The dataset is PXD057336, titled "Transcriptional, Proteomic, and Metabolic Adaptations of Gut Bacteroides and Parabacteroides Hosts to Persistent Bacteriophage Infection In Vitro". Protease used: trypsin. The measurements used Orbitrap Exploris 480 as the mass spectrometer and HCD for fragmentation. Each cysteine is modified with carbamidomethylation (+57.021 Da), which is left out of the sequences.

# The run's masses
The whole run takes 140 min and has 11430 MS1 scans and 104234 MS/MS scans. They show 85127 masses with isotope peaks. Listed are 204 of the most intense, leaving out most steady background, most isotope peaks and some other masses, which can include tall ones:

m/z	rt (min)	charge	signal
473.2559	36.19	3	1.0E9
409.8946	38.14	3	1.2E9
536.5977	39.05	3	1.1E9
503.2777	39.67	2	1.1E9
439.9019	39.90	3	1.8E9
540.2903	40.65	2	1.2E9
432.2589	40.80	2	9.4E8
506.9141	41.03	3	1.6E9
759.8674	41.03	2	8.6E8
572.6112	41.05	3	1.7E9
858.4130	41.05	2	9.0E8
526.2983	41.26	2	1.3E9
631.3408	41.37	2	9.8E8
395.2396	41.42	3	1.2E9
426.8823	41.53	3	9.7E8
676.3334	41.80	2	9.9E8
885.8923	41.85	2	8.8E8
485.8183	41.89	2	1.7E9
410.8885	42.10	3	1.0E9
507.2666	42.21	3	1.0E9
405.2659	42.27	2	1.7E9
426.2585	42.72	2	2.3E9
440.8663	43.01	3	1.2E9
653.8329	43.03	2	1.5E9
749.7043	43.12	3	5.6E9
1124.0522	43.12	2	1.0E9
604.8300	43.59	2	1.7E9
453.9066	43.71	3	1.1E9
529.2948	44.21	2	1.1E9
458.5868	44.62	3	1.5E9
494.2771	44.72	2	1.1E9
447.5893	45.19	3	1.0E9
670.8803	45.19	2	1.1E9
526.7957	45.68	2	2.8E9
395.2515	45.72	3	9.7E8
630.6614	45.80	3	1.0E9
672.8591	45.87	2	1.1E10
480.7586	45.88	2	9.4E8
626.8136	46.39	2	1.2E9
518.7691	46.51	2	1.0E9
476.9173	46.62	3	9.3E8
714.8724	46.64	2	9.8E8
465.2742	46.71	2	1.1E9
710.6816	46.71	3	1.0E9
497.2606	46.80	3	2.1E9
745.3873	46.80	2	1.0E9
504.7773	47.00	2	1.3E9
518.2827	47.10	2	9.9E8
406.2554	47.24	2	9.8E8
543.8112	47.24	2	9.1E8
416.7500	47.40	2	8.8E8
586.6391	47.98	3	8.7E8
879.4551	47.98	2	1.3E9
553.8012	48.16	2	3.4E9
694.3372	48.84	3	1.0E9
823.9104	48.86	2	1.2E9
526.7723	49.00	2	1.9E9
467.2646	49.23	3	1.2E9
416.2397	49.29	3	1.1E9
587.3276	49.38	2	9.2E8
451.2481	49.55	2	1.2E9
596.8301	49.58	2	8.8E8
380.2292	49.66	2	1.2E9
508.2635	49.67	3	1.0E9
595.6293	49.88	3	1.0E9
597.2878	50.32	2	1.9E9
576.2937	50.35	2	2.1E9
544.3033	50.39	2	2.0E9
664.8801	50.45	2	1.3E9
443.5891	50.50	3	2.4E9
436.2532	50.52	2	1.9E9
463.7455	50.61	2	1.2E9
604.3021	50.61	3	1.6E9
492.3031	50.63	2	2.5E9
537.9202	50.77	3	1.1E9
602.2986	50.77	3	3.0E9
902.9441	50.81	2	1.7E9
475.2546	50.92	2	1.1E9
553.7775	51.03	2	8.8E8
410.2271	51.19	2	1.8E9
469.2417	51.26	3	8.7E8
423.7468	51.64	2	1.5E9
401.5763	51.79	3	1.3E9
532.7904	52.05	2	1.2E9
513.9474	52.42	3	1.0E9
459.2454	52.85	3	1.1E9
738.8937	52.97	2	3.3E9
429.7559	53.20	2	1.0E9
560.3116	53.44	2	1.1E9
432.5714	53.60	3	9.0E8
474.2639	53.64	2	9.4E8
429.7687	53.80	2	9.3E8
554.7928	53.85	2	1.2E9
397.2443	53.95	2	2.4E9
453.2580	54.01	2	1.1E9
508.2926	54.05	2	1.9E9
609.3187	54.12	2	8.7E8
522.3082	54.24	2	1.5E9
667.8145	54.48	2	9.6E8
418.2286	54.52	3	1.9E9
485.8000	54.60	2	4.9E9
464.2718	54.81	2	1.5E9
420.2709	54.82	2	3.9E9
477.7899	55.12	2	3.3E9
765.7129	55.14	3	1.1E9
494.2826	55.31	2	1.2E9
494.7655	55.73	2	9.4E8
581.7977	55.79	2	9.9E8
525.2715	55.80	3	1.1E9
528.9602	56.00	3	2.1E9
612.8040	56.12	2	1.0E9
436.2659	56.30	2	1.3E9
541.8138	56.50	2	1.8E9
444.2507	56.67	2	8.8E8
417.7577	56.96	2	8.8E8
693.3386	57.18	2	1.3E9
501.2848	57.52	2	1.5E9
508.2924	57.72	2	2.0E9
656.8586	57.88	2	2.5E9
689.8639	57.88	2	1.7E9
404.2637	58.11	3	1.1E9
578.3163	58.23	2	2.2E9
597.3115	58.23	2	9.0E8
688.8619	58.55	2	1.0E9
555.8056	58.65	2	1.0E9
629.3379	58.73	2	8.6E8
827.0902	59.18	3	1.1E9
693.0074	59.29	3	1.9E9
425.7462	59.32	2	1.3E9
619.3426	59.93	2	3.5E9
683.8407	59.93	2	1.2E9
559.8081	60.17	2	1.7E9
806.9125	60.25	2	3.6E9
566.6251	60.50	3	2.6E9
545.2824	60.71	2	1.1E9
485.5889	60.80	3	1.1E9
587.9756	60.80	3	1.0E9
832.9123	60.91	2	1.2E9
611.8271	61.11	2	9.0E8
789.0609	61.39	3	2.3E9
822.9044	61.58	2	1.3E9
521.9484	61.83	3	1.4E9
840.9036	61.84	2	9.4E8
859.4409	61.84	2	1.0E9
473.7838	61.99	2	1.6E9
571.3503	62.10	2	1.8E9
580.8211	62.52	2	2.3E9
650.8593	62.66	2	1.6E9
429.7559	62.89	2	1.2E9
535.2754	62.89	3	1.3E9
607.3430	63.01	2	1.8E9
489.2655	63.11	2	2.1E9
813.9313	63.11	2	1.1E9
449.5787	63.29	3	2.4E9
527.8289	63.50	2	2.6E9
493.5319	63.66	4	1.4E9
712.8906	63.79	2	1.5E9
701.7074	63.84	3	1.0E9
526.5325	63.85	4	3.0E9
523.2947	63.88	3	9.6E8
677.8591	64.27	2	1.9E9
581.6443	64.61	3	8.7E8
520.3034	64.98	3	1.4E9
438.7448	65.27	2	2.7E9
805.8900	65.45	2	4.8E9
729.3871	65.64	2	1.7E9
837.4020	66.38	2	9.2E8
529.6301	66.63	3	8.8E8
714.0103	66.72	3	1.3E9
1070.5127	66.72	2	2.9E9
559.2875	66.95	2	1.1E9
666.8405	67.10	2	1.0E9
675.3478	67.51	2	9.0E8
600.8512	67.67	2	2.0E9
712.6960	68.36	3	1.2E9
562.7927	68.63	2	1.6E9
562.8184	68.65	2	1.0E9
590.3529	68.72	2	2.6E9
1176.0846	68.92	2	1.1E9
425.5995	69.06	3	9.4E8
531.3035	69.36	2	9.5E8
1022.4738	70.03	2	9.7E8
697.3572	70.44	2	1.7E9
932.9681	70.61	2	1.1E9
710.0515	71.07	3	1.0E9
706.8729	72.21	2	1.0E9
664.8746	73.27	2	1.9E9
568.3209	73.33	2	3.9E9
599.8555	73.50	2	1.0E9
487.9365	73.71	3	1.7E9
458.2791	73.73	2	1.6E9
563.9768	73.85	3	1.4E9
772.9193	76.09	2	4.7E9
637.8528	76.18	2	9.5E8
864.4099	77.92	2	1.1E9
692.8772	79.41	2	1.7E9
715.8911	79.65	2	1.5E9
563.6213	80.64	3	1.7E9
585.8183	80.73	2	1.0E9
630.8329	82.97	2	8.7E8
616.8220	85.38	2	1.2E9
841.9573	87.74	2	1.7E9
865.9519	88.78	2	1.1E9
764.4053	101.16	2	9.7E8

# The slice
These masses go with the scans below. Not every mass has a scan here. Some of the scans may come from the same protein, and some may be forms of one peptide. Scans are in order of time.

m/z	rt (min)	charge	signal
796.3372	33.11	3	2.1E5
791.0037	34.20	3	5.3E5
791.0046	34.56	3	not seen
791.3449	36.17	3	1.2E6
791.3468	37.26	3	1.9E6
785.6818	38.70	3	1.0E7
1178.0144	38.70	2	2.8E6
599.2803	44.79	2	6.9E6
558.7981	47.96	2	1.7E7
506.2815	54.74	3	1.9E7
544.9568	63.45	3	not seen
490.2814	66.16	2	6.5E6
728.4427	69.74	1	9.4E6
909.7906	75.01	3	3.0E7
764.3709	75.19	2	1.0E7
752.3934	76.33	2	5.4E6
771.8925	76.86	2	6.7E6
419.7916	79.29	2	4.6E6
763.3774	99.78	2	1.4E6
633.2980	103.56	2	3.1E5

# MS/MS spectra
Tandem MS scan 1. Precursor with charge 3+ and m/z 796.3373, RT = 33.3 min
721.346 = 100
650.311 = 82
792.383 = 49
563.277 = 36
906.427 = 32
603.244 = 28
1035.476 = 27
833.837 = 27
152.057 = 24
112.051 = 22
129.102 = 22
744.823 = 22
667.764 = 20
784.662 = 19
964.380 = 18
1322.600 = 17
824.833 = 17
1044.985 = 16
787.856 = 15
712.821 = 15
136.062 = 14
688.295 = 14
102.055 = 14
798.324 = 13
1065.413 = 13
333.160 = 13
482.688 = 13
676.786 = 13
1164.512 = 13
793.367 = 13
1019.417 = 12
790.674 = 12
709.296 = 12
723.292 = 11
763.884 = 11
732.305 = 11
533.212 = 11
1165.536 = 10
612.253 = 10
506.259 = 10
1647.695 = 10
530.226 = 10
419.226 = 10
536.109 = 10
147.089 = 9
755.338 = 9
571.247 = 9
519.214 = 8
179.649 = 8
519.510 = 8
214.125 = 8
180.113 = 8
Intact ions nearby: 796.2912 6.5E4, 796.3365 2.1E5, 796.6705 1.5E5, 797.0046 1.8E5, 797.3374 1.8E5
Fragment matches: {"y4": 419.226, "y5 +S": 506.259, "y6 +G": 563.277, "y7 +S": 650.311, "y8 +A": 721.346, "y9 +A": 792.383, "y10 +N": 906.427, "y11 +E": 1035.476, "y12 +E": 1164.512, "y14 +GT": 1322.600, "b3 +M[+15.9949]GK": 333.160, "b6 +PEE": 688.295, "b8 +M[+15.9949]E": 964.380, "b8++": 482.688, "b9 +T": 1065.413, "b9++": 533.212, "b11++ +GT": 612.253, "b14++ +EEN": 798.324, "b15++ +A": 833.837, "y1-H2O": 129.102, "y20-NH3++": 1019.417, "b11-H2O++": 603.244, "b12-H2O++": 667.764, "b15-H2O++": 824.833, "precursor-NH3+++": 790.674, "immonium E": 102.055}
Interpretation: M[+15.9949]GKPEEM[+15.9949]ETGTEENAASGSGNTK (confidence 0.99)
From: PspC domain-containing protein (DWX27_09600, A0A3E4KTH1, Bacteroides intestinalis)

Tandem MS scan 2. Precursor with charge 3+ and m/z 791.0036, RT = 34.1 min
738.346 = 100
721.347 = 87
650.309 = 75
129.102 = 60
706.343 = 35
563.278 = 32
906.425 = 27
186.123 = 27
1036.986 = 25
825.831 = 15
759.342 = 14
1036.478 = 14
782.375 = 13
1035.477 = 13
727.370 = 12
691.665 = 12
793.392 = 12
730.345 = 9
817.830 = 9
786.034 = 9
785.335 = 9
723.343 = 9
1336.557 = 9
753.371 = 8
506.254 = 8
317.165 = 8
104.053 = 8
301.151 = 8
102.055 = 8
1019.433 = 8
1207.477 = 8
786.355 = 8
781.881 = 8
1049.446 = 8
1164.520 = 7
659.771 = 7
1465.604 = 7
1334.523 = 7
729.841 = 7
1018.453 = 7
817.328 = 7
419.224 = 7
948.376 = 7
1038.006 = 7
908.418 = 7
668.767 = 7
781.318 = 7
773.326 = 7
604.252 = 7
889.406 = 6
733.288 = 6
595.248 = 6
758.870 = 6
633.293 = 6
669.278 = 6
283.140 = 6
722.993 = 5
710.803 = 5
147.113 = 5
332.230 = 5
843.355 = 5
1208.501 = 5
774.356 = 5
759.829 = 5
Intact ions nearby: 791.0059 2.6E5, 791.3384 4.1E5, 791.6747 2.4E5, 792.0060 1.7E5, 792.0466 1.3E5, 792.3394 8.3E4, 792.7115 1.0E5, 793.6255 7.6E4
Relative to scan 1, this peptide measures about 16.00 Da lighter. The peaks in common include scan 1's y4, y5, y6, y7, y8, y10, y11 and y12. Shifted by that mass, divided by the ion's charge: scan 1's b3 to 317.165, b8 to 948.376, b11++ to 604.252, b15++ to 825.831.
Fragment matches: {"y1 +K": 147.113, "y4 +GNT": 419.224, "y5 +S": 506.254, "y6 +G": 563.278, "y7 +S": 650.309, "y8 +A": 721.347, "y10 +NA": 906.425, "y11 +E": 1035.477, "y12 +E": 1164.520, "y13++ +T": 633.293, "b3 +MGK": 317.165, "b8": 948.376, "b9 +T": 1049.446, "b11 +GT": 1207.477, "b11++": 604.252, "b12 +E": 1336.557, "b12++": 668.767, "b13 +E": 1465.604, "b13++": 733.288, "b15++ +NA": 825.831, "y1-H2O": 129.102, "y10-NH3": 889.406, "y11-NH3": 1018.453, "y20-NH3++": 1019.433, "b11-H2O++": 595.248, "b12-H2O++": 659.771, "b14-H2O++": 781.318, "b15-NH3++": 817.328, "precursor-NH3+++": 785.335, "internal-GK": 186.123, "immonium E": 102.055, "immonium M": 104.053, "b15-NH3++ isotope": 817.830, "y11 isotope": 1036.478}
Interpretation: MGKPEEM[+15.9949]ETGTEENAASGSGNTK (confidence 0.90); else M[+15.9949]GKPEEMETGTEENAASGSGNTK (confidence 0.10)
Too few site-determining ions to place the modification firmly.
From: PspC domain-containing protein (DWX27_09600, A0A3E4KTH1, Bacteroides intestinalis)

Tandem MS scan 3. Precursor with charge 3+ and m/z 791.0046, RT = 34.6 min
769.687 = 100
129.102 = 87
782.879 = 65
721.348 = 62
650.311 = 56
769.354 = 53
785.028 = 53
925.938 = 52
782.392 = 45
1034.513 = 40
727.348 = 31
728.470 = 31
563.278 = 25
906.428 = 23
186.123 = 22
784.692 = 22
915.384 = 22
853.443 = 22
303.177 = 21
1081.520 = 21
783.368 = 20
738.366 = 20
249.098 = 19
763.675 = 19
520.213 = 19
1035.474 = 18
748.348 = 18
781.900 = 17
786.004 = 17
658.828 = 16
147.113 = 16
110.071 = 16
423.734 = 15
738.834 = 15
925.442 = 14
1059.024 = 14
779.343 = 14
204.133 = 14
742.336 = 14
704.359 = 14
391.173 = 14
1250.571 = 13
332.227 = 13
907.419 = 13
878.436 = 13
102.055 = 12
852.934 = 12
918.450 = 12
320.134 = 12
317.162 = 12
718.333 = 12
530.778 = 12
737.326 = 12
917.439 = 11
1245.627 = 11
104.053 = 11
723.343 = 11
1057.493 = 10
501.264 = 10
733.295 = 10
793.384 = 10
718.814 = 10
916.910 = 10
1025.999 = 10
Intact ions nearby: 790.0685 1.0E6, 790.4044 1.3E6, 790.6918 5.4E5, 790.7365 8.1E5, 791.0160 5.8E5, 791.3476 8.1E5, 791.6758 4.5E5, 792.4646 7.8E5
Same precursor as scan 2. Recurring here: scan 2's b3, b13++, y1, y6, y7, y8, y10 and y11.
Fragment matches: {"y1 +K": 147.113, "y6": 563.278, "y7 +S": 650.311, "y8 +A": 721.348, "y10 +NA": 906.428, "y11 +E": 1035.474, "b3 +MGK": 317.162, "b13++": 733.295, "y1-H2O": 129.102, "immonium E": 102.055, "immonium M": 104.053}
Interpretation: MGKPEEM[+15.9949]ETGTEENAASGSGNTK (confidence 0.85)
From: PspC domain-containing protein (DWX27_09600, A0A3E4KTH1, Bacteroides intestinalis)

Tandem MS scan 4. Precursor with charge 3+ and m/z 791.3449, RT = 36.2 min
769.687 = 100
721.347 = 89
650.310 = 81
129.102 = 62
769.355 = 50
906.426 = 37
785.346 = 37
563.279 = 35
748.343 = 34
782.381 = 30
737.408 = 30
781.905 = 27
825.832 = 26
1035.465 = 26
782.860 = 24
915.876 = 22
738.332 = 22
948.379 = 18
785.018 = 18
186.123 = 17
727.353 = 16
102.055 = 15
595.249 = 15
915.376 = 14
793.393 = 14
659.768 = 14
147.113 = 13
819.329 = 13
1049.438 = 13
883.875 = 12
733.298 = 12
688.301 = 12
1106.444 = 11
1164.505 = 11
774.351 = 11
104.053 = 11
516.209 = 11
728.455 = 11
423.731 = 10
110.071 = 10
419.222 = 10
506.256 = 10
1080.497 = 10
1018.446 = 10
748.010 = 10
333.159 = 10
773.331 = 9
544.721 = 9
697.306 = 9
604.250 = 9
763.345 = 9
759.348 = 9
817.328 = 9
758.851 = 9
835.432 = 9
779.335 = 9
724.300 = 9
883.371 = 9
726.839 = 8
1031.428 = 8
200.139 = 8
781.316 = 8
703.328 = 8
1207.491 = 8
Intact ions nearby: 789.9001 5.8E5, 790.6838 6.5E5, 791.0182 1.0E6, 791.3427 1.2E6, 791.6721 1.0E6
Fragment matches: {"y1 +K": 147.113, "y4 +GNT": 419.222, "y5 +S": 506.256, "y6 +G": 563.279, "y7 +S": 650.310, "y8 +A": 721.347, "y10 +NA": 906.426, "y11 +E": 1035.465, "y12 +E": 1164.505, "b3 +M[+15.9949]GK": 333.159, "b6 +PEE": 688.301, "b7 +M": 819.329, "b8 +E": 948.379, "b9 +T": 1049.438, "b10 +G": 1106.444, "b11 +T": 1207.491, "b11++": 604.250, "b13++ +EE": 733.298, "b15++ +NA": 825.832, "y1-H2O": 129.102, "y8-H2O": 703.328, "y11-NH3": 1018.446, "b9-H2O": 1031.428, "b9-H2O++": 516.209, "b10-H2O++": 544.721, "b11-H2O++": 595.249, "b12-H2O++": 659.768, "b13-H2O++": 724.300, "b14-H2O++": 781.316, "b15-NH3++": 817.328, "internal-GK": 186.123, "immonium E": 102.055, "immonium M": 104.053}
Interpretation: M[+15.9949]GKPEEMETGTEENAASGSGNTK isolated at M+1 (confidence 0.98)
From: PspC domain-containing protein (DWX27_09600, A0A3E4KTH1, Bacteroides intestinalis)

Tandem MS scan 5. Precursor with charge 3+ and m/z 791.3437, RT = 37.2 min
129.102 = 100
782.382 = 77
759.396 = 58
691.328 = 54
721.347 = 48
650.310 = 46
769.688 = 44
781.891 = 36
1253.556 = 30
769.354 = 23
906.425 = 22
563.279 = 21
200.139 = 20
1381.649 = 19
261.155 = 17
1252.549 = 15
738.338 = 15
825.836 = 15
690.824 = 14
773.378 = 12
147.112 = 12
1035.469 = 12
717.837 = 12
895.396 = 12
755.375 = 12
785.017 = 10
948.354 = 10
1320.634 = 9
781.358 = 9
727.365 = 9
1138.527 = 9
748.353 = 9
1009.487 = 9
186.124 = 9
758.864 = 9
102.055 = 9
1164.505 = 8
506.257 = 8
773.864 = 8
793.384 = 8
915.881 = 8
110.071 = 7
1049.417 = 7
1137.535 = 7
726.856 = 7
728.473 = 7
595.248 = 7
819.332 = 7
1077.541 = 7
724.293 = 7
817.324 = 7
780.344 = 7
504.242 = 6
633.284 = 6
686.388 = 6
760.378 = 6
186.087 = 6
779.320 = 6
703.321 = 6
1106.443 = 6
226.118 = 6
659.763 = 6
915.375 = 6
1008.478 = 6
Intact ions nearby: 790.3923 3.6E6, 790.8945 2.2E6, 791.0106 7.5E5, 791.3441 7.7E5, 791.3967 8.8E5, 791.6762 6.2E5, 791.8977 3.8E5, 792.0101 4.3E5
Fragment matches: {"y1 +K": 147.112, "y5": 506.257, "y6 +G": 563.279, "y7 +S": 650.310, "y8 +A": 721.347, "y10 +NA": 906.425, "y11 +E": 1035.469, "y12 +E": 1164.505, "y13++ +T": 633.284, "b7": 819.332, "b9 +ET": 1049.417, "b10 +G": 1106.443, "b15++": 825.836, "y1-H2O": 129.102, "b11-H2O++": 595.248, "b12-H2O++": 659.763, "b13-H2O++": 724.293, "b15-NH3++": 817.324, "immonium E": 102.055}
Interpretation: MGKPEEM[+15.9949]ETGTEENAASGSGNTK isolated at M+1 (confidence 0.75); else M[+15.9949]GKPEEMETGTEENAASGSGNTK isolated at M+1 (confidence 0.25)
Too few site-determining ions to place the modification firmly.
From: PspC domain-containing protein (DWX27_09600, A0A3E4KTH1, Bacteroides intestinalis)

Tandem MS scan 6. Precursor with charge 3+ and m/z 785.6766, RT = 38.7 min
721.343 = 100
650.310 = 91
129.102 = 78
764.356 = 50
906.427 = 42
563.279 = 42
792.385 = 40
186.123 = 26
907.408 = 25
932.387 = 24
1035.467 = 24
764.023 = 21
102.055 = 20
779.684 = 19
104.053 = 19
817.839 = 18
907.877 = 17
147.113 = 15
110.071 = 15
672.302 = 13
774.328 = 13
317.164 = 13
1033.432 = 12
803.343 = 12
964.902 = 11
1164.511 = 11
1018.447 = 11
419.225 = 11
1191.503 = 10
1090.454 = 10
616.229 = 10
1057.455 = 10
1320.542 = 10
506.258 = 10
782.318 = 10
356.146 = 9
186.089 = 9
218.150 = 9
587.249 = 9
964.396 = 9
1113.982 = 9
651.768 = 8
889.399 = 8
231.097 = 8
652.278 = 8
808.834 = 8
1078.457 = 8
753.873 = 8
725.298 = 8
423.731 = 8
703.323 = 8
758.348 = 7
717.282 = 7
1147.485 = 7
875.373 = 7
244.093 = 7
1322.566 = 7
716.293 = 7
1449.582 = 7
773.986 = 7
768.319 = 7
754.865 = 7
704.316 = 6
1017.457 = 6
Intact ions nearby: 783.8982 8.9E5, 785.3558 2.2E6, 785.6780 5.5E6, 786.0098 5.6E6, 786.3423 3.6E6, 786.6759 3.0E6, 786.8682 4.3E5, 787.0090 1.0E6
Relative to scan 2, the neutral mass is about 15.98 Da lighter. Shared peaks include that scan's y4, y5, y6, y7, y8, y10, y11 and y12. Moved by the same mass, divided by the ion's charge: that scan's b8 to 932.387, b11 to 1191.503, b13++ to 725.298, b15++ to 817.839.
Fragment matches: {"y1 +K": 147.113, "y4 +GNT": 419.225, "y5 +S": 506.258, "y6 +G": 563.279, "y7 +S": 650.310, "y8 +A": 721.343, "y9 +A": 792.385, "y10 +N": 906.427, "y11 +E": 1035.467, "y12 +E": 1164.511, "b3 +MGK": 317.164, "b6 +PEE": 672.302, "b7 +M": 803.343, "b8 +E": 932.387, "b9 +T": 1033.432, "b10 +G": 1090.454, "b11 +T": 1191.503, "b12 +E": 1320.542, "b13 +E": 1449.582, "b13++": 725.298, "b14++ +N": 782.318, "b15++ +A": 817.839, "y1-H2O": 129.102, "y8-NH3": 704.316, "y10-NH3": 889.399, "y11-H2O": 1017.457, "y11-NH3": 1018.447, "y12-NH3": 1147.485, "y16-NH3++": 768.319, "b11-H2O++": 587.249, "b12-H2O++": 651.768, "b13-H2O++": 716.293, "b15-H2O++": 808.834, "internal-NA": 186.089, "internal-GK": 186.123, "internal-ET": 231.097, "internal-EN": 244.093, "internal-PEE": 356.146, "internal-PEEME": 616.229, "immonium E": 102.055, "immonium M": 104.053}
Interpretation: MGKPEEMETGTEENAASGSGNTK (confidence 0.99)
From: PspC domain-containing protein (DWX27_09600, A0A3E4KTH1, Bacteroides intestinalis)

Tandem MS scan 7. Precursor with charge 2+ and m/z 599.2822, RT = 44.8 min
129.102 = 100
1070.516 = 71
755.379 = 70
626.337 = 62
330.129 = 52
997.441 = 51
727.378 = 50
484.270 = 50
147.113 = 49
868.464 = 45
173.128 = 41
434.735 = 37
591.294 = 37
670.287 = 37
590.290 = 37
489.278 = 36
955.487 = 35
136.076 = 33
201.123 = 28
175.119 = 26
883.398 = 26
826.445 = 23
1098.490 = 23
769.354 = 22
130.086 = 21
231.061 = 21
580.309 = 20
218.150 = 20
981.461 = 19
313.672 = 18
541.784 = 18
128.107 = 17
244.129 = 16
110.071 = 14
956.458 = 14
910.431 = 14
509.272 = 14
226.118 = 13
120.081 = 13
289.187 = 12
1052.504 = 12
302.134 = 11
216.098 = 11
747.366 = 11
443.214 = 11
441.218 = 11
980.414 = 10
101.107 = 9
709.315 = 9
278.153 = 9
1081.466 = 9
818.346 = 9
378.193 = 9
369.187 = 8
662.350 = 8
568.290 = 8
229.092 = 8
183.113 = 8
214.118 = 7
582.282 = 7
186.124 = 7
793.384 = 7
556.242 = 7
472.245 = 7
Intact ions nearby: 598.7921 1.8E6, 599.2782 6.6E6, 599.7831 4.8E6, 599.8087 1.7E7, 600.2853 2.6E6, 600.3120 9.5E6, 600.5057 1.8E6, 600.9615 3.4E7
Fragment matches: {"y1 +K": 147.113, "y2 +M": 278.153, "y3 +Y": 441.218, "y4 +D": 556.242, "y5 +N": 670.287, "y6 +V": 769.354, "y7 +N": 883.398, "y8 +N": 997.441, "y9 +T": 1098.490, "b2 +VT": 201.123, "y1-H2O": 129.102, "y1-NH3": 130.086, "y8-NH3": 980.414, "y9-NH3": 1081.466, "b2-H2O": 183.113, "a2": 173.128, "immonium K": 101.107, "immonium Y": 136.076}
Interpretation: VTNNVNDYMK (confidence 0.99)
From: PspC domain-containing protein (DWX27_09600, A0A3E4KTH1, Bacteroides intestinalis)
Probably mixed in: KDEVFAGYAAK [z=2] - y2 218.150, b2 244.129, y3 289.187, y5 509.272, y6 580.309, y7 727.378, b7 747.366, y8 826.445, b8 910.431, y9 955.487, b9 981.461, b10 1052.504, y10 1070.516

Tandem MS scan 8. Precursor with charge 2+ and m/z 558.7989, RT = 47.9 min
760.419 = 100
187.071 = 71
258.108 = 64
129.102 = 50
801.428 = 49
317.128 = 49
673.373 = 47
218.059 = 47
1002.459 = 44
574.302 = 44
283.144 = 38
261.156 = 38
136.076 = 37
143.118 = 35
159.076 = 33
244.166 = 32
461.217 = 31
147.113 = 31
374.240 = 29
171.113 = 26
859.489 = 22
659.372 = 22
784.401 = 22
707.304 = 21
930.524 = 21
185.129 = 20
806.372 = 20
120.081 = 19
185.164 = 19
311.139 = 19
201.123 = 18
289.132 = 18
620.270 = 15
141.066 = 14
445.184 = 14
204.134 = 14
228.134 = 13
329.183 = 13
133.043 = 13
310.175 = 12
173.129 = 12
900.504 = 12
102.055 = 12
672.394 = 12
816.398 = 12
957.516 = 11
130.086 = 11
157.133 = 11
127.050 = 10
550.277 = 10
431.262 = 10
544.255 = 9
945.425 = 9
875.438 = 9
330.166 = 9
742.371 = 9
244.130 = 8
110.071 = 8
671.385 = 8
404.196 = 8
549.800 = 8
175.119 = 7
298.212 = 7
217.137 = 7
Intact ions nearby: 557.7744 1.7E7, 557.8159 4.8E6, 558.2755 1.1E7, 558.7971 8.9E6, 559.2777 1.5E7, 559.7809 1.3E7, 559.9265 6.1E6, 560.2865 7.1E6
Fragment matches: {"y1 +K": 147.113, "y2 +G": 204.134, "y4 +NI": 431.262, "y6 +VE": 659.372, "y7 +T": 760.419, "y8 +V": 859.489, "y9 +A": 930.524, "b2 +GE": 187.071, "b3 +A": 258.108, "y1-H2O": 129.102, "y1-NH3": 130.086, "a2": 159.076, "internal-TVE": 330.166, "immonium E": 102.055}
Interpretation: GEAVTVENIGK (confidence 0.99)
From: PspC domain-containing protein (DWX27_09600, A0A3E4KTH1, Bacteroides intestinalis)
Probably mixed in: CGVQVIGCPK [z=2] - b2 218.059, y2 244.166, b3 317.128, y3 404.196, b4 445.184, y4 461.217, b5 544.255, y5 574.302, y6 673.373, y7 801.428, y9 957.516

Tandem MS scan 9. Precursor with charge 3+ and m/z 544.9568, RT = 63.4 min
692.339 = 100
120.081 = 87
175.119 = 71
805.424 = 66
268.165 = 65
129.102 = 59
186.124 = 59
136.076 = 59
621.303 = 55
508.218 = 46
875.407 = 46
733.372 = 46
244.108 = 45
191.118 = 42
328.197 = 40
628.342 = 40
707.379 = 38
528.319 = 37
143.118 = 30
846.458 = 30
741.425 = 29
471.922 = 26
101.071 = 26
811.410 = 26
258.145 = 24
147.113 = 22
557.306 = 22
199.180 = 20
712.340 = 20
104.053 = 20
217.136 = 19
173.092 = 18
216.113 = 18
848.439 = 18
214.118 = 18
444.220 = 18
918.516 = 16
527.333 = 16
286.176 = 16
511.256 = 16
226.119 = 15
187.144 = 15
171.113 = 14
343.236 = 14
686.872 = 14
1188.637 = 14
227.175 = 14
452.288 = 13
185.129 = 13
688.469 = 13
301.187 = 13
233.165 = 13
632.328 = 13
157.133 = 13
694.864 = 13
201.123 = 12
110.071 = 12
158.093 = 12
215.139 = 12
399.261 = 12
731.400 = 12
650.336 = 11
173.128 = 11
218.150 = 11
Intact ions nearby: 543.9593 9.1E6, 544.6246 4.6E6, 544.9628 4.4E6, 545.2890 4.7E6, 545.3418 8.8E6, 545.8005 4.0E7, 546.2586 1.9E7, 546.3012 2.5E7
Fragment matches: {"y1 +K": 147.113, "y10": 1188.637, "y12++ +PQ": 707.379, "y12+++": 471.922, "b4": 444.220, "y1-H2O": 129.102, "y9-H2O++": 557.306, "y11-NH3++": 650.336, "b7-NH3": 712.340, "a2": 191.118, "immonium Q": 101.071, "immonium M": 104.053, "immonium F": 120.081}
Interpretation: AFPQGEVMQEVIRK isolated at M+1 (confidence 0.35); else LTGTAEDALKQIDEK isolated at M+1 (confidence 0.05)
More than one sequence is compatible with the scan.
From: Demethylmenaquinone methyltransferase (ubiE, A0A6N2VF43, Bacteroides intestinalis), if the peptide is right

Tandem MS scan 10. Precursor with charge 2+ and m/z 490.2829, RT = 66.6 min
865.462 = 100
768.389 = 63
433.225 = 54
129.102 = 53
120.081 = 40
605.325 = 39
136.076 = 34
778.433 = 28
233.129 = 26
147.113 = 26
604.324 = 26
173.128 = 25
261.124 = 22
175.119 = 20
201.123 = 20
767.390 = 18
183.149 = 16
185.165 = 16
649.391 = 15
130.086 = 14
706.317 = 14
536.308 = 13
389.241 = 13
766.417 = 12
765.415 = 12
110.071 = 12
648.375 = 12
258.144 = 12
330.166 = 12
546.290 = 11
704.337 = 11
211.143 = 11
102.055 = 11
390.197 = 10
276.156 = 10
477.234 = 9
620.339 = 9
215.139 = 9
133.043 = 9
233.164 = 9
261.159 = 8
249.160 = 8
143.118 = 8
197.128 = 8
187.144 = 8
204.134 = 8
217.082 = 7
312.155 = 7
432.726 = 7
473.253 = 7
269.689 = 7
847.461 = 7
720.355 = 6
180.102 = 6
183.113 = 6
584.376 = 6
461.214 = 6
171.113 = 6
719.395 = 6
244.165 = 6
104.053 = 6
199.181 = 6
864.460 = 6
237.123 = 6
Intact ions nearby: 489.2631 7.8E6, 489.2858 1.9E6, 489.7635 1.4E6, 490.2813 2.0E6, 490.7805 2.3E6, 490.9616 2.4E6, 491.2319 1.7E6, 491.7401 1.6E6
Fragment matches: {"y1 +K": 147.113, "y2 +E": 276.156, "y3 +L": 389.241, "y4 +F": 536.308, "y5 +L": 649.391, "y6 +E": 778.433, "y7 +S": 865.462, "b2 +IS": 201.123, "b3 +E": 330.166, "y1-H2O": 129.102, "y1-NH3": 130.086, "y2-H2O": 258.144, "y7-H2O": 847.461, "b2-H2O": 183.113, "b3-H2O": 312.155, "a2": 173.128, "internal-SELF": 477.234, "immonium E": 102.055, "immonium F": 120.081}
Interpretation: ISELFLEK isolated at M+1 (confidence 0.99)
From: PspC domain-containing protein (DWX27_09600, A0A3E4KTH1, Bacteroides intestinalis)

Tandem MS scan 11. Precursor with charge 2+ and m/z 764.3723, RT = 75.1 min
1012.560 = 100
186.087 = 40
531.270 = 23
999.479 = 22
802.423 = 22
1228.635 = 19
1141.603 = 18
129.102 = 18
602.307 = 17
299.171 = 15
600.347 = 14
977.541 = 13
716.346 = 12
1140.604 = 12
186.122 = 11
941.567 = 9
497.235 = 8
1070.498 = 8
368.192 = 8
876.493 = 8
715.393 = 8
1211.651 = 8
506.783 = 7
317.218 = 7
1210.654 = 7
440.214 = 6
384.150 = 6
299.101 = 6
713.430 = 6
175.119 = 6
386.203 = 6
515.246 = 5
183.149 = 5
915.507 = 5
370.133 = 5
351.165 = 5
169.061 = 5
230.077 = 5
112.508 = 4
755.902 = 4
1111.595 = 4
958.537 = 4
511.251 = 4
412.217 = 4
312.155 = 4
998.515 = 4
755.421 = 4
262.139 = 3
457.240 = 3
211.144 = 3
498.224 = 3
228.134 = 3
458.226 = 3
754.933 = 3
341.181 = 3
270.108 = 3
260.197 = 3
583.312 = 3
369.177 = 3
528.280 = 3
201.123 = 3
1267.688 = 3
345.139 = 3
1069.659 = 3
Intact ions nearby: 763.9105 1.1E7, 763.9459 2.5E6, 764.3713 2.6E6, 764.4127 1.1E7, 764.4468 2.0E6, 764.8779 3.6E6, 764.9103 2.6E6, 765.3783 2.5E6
Fragment matches: {"y1 +R": 175.119, "y5": 600.347, "y6 +L": 713.430, "y7 +Y": 876.493, "y8 +T": 977.541, "y9 +Y": 1140.604, "y10 +A": 1211.651, "b2 +DN": 230.077, "b3-H2O": 299.101, "b4-H2O": 370.133}
Interpretation: DNSAYTYLPQSIR (confidence 0.90)
From: Demethylmenaquinone methyltransferase (ubiE, A0A6N2VF43, Bacteroides intestinalis)
Probably mixed in: ANLSEPISLAPMQR [z=2] - b2 186.087, b3 299.171, b4 386.203, b5 515.246, y4 531.270, y5 602.307, y6 715.393, y7 802.423, y8 915.507, y9 1012.560, y10 1141.603, y11 1228.635

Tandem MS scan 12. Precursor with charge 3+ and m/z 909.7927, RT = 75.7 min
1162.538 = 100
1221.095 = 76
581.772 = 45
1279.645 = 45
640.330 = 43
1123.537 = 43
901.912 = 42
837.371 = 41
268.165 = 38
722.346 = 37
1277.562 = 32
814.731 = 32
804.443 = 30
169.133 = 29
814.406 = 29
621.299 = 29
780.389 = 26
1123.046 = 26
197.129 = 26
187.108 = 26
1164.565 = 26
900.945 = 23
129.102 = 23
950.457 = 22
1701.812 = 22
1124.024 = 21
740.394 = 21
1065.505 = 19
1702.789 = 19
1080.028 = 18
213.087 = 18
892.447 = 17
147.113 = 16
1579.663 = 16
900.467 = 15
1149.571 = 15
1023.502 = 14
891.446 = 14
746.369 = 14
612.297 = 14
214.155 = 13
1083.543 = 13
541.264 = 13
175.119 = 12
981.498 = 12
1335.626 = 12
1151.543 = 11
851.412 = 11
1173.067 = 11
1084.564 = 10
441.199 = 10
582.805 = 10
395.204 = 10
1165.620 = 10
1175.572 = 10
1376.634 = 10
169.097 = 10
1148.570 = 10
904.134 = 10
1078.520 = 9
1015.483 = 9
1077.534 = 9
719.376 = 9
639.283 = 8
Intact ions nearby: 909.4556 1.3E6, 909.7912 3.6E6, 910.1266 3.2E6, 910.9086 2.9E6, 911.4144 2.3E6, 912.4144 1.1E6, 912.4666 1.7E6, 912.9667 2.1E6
Fragment matches: no ion series assigned
Interpretation: unidentified
Some peaks fit a peptide that may have been co-isolated: VSVPVSQEAKPDIVDPDIDTPEGYR [z=3] - y1 175.119, b2 187.108, y3 395.204, y5 621.299, y6 722.346, y7 837.371, y8 950.457, y10 1162.538, y11 1277.562, y12 1376.634

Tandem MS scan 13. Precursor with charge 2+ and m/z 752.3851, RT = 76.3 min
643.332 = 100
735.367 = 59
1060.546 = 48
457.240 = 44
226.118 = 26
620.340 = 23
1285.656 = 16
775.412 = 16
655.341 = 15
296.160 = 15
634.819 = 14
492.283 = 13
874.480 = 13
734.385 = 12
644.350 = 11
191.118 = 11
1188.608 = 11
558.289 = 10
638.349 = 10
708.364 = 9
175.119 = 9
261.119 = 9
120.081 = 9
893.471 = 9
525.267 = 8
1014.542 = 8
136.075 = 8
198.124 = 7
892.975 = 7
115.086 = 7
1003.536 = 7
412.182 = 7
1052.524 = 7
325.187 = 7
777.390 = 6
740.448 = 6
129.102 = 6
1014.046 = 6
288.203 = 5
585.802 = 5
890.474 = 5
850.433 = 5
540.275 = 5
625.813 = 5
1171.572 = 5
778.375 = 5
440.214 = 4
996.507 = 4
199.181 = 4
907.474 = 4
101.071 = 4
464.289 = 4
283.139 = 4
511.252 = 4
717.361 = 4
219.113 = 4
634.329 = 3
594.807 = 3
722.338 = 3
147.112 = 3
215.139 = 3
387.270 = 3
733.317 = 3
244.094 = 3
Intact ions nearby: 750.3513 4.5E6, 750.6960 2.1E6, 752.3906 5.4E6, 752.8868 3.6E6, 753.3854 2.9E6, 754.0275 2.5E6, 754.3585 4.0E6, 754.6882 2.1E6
Fragment matches: {"y1 +R": 175.119, "y2 +I": 288.203, "y3 +V": 387.270, "y6 +MQE": 775.412, "y7 +V": 874.480, "y9 +GE": 1060.546, "y10 +Q": 1188.608, "y10++": 594.807, "y11 +P": 1285.656, "y11++": 643.332, "b2 +AF": 219.113, "y10-NH3": 1171.572, "y10-H2O++": 585.802, "y11-H2O++": 634.329, "y11-NH3++": 634.819, "a2": 191.118, "internal-PQ-CO": 198.124, "internal-PQ": 226.118, "internal-PQG": 283.139, "internal-PQGE": 412.182, "internal-PQGEV": 511.252, "immonium Q": 101.071, "immonium F": 120.081}
Interpretation: AFPQGEVMQEVIR (confidence 0.99)
From: Demethylmenaquinone methyltransferase (ubiE, A0A6N2VF43, Bacteroides intestinalis)

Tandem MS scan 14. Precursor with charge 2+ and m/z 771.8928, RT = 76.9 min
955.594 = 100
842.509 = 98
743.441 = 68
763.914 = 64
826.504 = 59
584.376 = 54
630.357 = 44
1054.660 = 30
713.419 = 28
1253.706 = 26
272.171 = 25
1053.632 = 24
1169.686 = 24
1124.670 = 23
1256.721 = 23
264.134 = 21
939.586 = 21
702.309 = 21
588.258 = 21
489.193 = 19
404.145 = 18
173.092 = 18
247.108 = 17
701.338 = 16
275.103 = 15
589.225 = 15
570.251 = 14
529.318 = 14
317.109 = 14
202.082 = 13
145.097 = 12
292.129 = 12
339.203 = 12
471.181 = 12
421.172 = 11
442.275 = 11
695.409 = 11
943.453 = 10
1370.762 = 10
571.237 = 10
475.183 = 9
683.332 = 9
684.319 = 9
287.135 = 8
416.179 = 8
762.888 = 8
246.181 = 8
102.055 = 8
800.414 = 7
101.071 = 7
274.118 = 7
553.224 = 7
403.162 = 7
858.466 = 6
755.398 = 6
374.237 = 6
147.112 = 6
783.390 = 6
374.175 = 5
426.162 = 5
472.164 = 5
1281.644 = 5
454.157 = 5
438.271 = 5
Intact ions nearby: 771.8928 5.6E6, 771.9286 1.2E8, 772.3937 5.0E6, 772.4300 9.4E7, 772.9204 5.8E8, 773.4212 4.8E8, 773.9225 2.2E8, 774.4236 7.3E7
Fragment matches: {"y7": 858.466, "b5-NH3": 426.162, "a1": 101.071, "precursor-H2O++": 762.888, "immonium E": 102.055}
Interpretation: QAGADEIVNDIELR (confidence 0.60)
From: PspC domain-containing protein (DWX27_09600, A0A3E4KTH1, Bacteroides intestinalis), if the peptide is right
Probably mixed in: TANSDVIVITSGIPR [z=2] - b2 173.092, y2 272.171, b3 287.135, y4 442.275, b5 489.193, b6 588.258, y6 630.357, y7 743.441, b8 800.414, y8 842.509, y9 955.594, y10 1054.660, y11 1169.686, y12 1256.721, y13 1370.762

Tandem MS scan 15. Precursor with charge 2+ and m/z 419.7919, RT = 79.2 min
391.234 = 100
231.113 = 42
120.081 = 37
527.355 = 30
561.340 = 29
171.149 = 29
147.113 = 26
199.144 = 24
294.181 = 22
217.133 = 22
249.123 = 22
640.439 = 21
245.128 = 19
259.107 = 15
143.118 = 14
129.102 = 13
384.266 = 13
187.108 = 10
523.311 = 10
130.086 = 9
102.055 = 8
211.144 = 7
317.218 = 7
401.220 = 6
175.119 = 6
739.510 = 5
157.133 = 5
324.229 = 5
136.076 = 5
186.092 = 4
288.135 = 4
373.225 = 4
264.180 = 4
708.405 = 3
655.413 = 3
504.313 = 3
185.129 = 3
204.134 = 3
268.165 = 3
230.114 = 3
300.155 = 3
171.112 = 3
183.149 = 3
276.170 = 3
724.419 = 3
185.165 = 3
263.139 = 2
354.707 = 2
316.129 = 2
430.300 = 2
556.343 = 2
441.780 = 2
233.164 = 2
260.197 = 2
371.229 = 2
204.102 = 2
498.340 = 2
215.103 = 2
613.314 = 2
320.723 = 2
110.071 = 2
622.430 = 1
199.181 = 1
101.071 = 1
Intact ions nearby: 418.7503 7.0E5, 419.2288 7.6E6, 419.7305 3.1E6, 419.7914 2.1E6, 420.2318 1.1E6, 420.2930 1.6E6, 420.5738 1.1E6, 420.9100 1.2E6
Fragment matches: {"y1 +K": 147.113, "y2 +G": 204.134, "y3 +L": 317.218, "y4 +L": 430.300, "y5 +P": 527.355, "y5++": 264.180, "y6 +I": 640.439, "y6++": 320.723, "y7 +V": 739.510, "b2 +VV": 199.144, "y1-H2O": 129.102, "y1-NH3": 130.086, "y2-NH3": 187.108, "a2": 171.149, "internal-IPL": 324.229}
Interpretation: VVIPLLGK (confidence 0.99)
From: Demethylmenaquinone methyltransferase (ubiE, A0A6N2VF43, Bacteroides intestinalis)

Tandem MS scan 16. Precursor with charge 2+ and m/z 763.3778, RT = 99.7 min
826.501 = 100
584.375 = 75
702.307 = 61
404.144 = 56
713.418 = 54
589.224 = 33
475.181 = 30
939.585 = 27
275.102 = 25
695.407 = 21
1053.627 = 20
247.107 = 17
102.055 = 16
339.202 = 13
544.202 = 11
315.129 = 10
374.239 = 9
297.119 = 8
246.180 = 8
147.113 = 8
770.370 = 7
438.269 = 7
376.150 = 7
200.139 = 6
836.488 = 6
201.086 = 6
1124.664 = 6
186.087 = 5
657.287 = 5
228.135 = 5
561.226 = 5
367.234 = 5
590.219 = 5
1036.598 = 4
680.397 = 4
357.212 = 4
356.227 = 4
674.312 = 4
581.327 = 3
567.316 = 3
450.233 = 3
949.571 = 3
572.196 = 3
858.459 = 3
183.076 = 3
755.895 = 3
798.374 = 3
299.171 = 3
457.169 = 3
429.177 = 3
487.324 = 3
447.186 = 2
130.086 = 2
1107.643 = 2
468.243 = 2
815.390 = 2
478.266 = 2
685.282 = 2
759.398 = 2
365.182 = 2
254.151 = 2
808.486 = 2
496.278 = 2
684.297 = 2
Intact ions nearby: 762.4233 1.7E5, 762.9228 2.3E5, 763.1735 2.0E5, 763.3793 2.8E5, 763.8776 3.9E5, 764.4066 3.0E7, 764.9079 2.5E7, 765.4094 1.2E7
Fragment matches: {"y6": 759.398, "y7 +V": 858.459, "b2 +[-17.0265]-QA": 183.076, "immonium E": 102.055}
Interpretation: [-17.0265]-QAGADEIVNDIELR (confidence 0.60)
From: PspC domain-containing protein (DWX27_09600, A0A3E4KTH1, Bacteroides intestinalis), if the peptide is right

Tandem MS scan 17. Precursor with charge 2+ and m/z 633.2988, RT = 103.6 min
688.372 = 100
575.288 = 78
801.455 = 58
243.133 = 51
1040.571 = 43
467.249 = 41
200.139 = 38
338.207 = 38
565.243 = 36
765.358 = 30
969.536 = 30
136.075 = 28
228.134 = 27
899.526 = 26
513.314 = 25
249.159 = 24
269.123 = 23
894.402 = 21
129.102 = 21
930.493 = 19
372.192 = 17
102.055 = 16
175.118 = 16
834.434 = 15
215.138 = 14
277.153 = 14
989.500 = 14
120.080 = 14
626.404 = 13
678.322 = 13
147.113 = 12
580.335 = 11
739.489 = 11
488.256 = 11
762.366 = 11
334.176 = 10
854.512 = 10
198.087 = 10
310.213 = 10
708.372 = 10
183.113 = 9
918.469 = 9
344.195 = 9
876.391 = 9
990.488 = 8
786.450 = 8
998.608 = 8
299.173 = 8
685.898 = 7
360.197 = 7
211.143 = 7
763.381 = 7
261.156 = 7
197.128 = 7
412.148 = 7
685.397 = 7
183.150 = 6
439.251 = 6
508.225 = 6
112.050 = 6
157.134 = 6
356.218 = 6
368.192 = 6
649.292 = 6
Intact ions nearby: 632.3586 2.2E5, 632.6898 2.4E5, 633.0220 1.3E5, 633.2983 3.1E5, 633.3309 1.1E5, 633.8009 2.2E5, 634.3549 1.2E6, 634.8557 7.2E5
Fragment matches: no ion series assigned
Interpretation: no peptide assigned

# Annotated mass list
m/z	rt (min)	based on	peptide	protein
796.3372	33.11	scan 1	M[+15.9949]GKPEEM[+15.9949]ETGTEENAASGSGNTK	PspC domain-containing protein (A0A3E4KTH1)
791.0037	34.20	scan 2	MGKPEEM[+15.9949]ETGTEENAASGSGNTK (site uncertain)	PspC domain-containing protein (A0A3E4KTH1)
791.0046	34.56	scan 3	MGKPEEM[+15.9949]ETGTEENAASGSGNTK	PspC domain-containing protein (A0A3E4KTH1)
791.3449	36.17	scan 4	M[+15.9949]GKPEEMETGTEENAASGSGNTK isolated at M+1	PspC domain-containing protein (A0A3E4KTH1)
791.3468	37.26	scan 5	MGKPEEM[+15.9949]ETGTEENAASGSGNTK isolated at M+1 (site uncertain)	PspC domain-containing protein (A0A3E4KTH1)
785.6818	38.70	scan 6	MGKPEEMETGTEENAASGSGNTK	PspC domain-containing protein (A0A3E4KTH1)
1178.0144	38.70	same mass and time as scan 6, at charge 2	MGKPEEMETGTEENAASGSGNTK	PspC domain-containing protein (A0A3E4KTH1)
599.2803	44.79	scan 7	VTNNVNDYMK	PspC domain-containing protein (A0A3E4KTH1)
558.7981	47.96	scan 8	GEAVTVENIGK	PspC domain-containing protein (A0A3E4KTH1)
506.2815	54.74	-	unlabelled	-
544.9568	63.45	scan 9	AFPQGEVMQEVIRK isolated at M+1 (only a guess)	ubiE, if the peptide is right
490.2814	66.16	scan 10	ISELFLEK isolated at M+1	PspC domain-containing protein (A0A3E4KTH1)
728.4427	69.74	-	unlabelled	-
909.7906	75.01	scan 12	unlabelled	-
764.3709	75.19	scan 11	DNSAYTYLPQSIR	ubiE
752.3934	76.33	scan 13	AFPQGEVMQEVIR	ubiE
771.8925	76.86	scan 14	QAGADEIVNDIELR (uncertain)	PspC domain-containing protein (A0A3E4KTH1), if the peptide is right
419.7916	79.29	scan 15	VVIPLLGK	ubiE
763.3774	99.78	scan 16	[-17.0265]-QAGADEIVNDIELR (uncertain)	PspC domain-containing protein (A0A3E4KTH1), if the peptide is right
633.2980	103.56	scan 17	unlabelled	-

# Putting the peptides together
- Scans 1, 2, 3, 4, 5, 6, 7, 8 and 10: 4 peptides of PspC domain-containing protein (DWX27_09600, A0A3E4KTH1, Bacteroides intestinalis). These scans cover residues 52-59, 79-101, 195-205 and 214-223 of its 373 residues. Scans 14 and 16 may belong here too.
- Scans 11, 13 and 15: 3 peptides of Demethylmenaquinone methyltransferase (ubiE, A0A6N2VF43, Bacteroides intestinalis). These scans cover residues 184-191 and 196-221 of its 245 residues. Scan 9 may belong here too.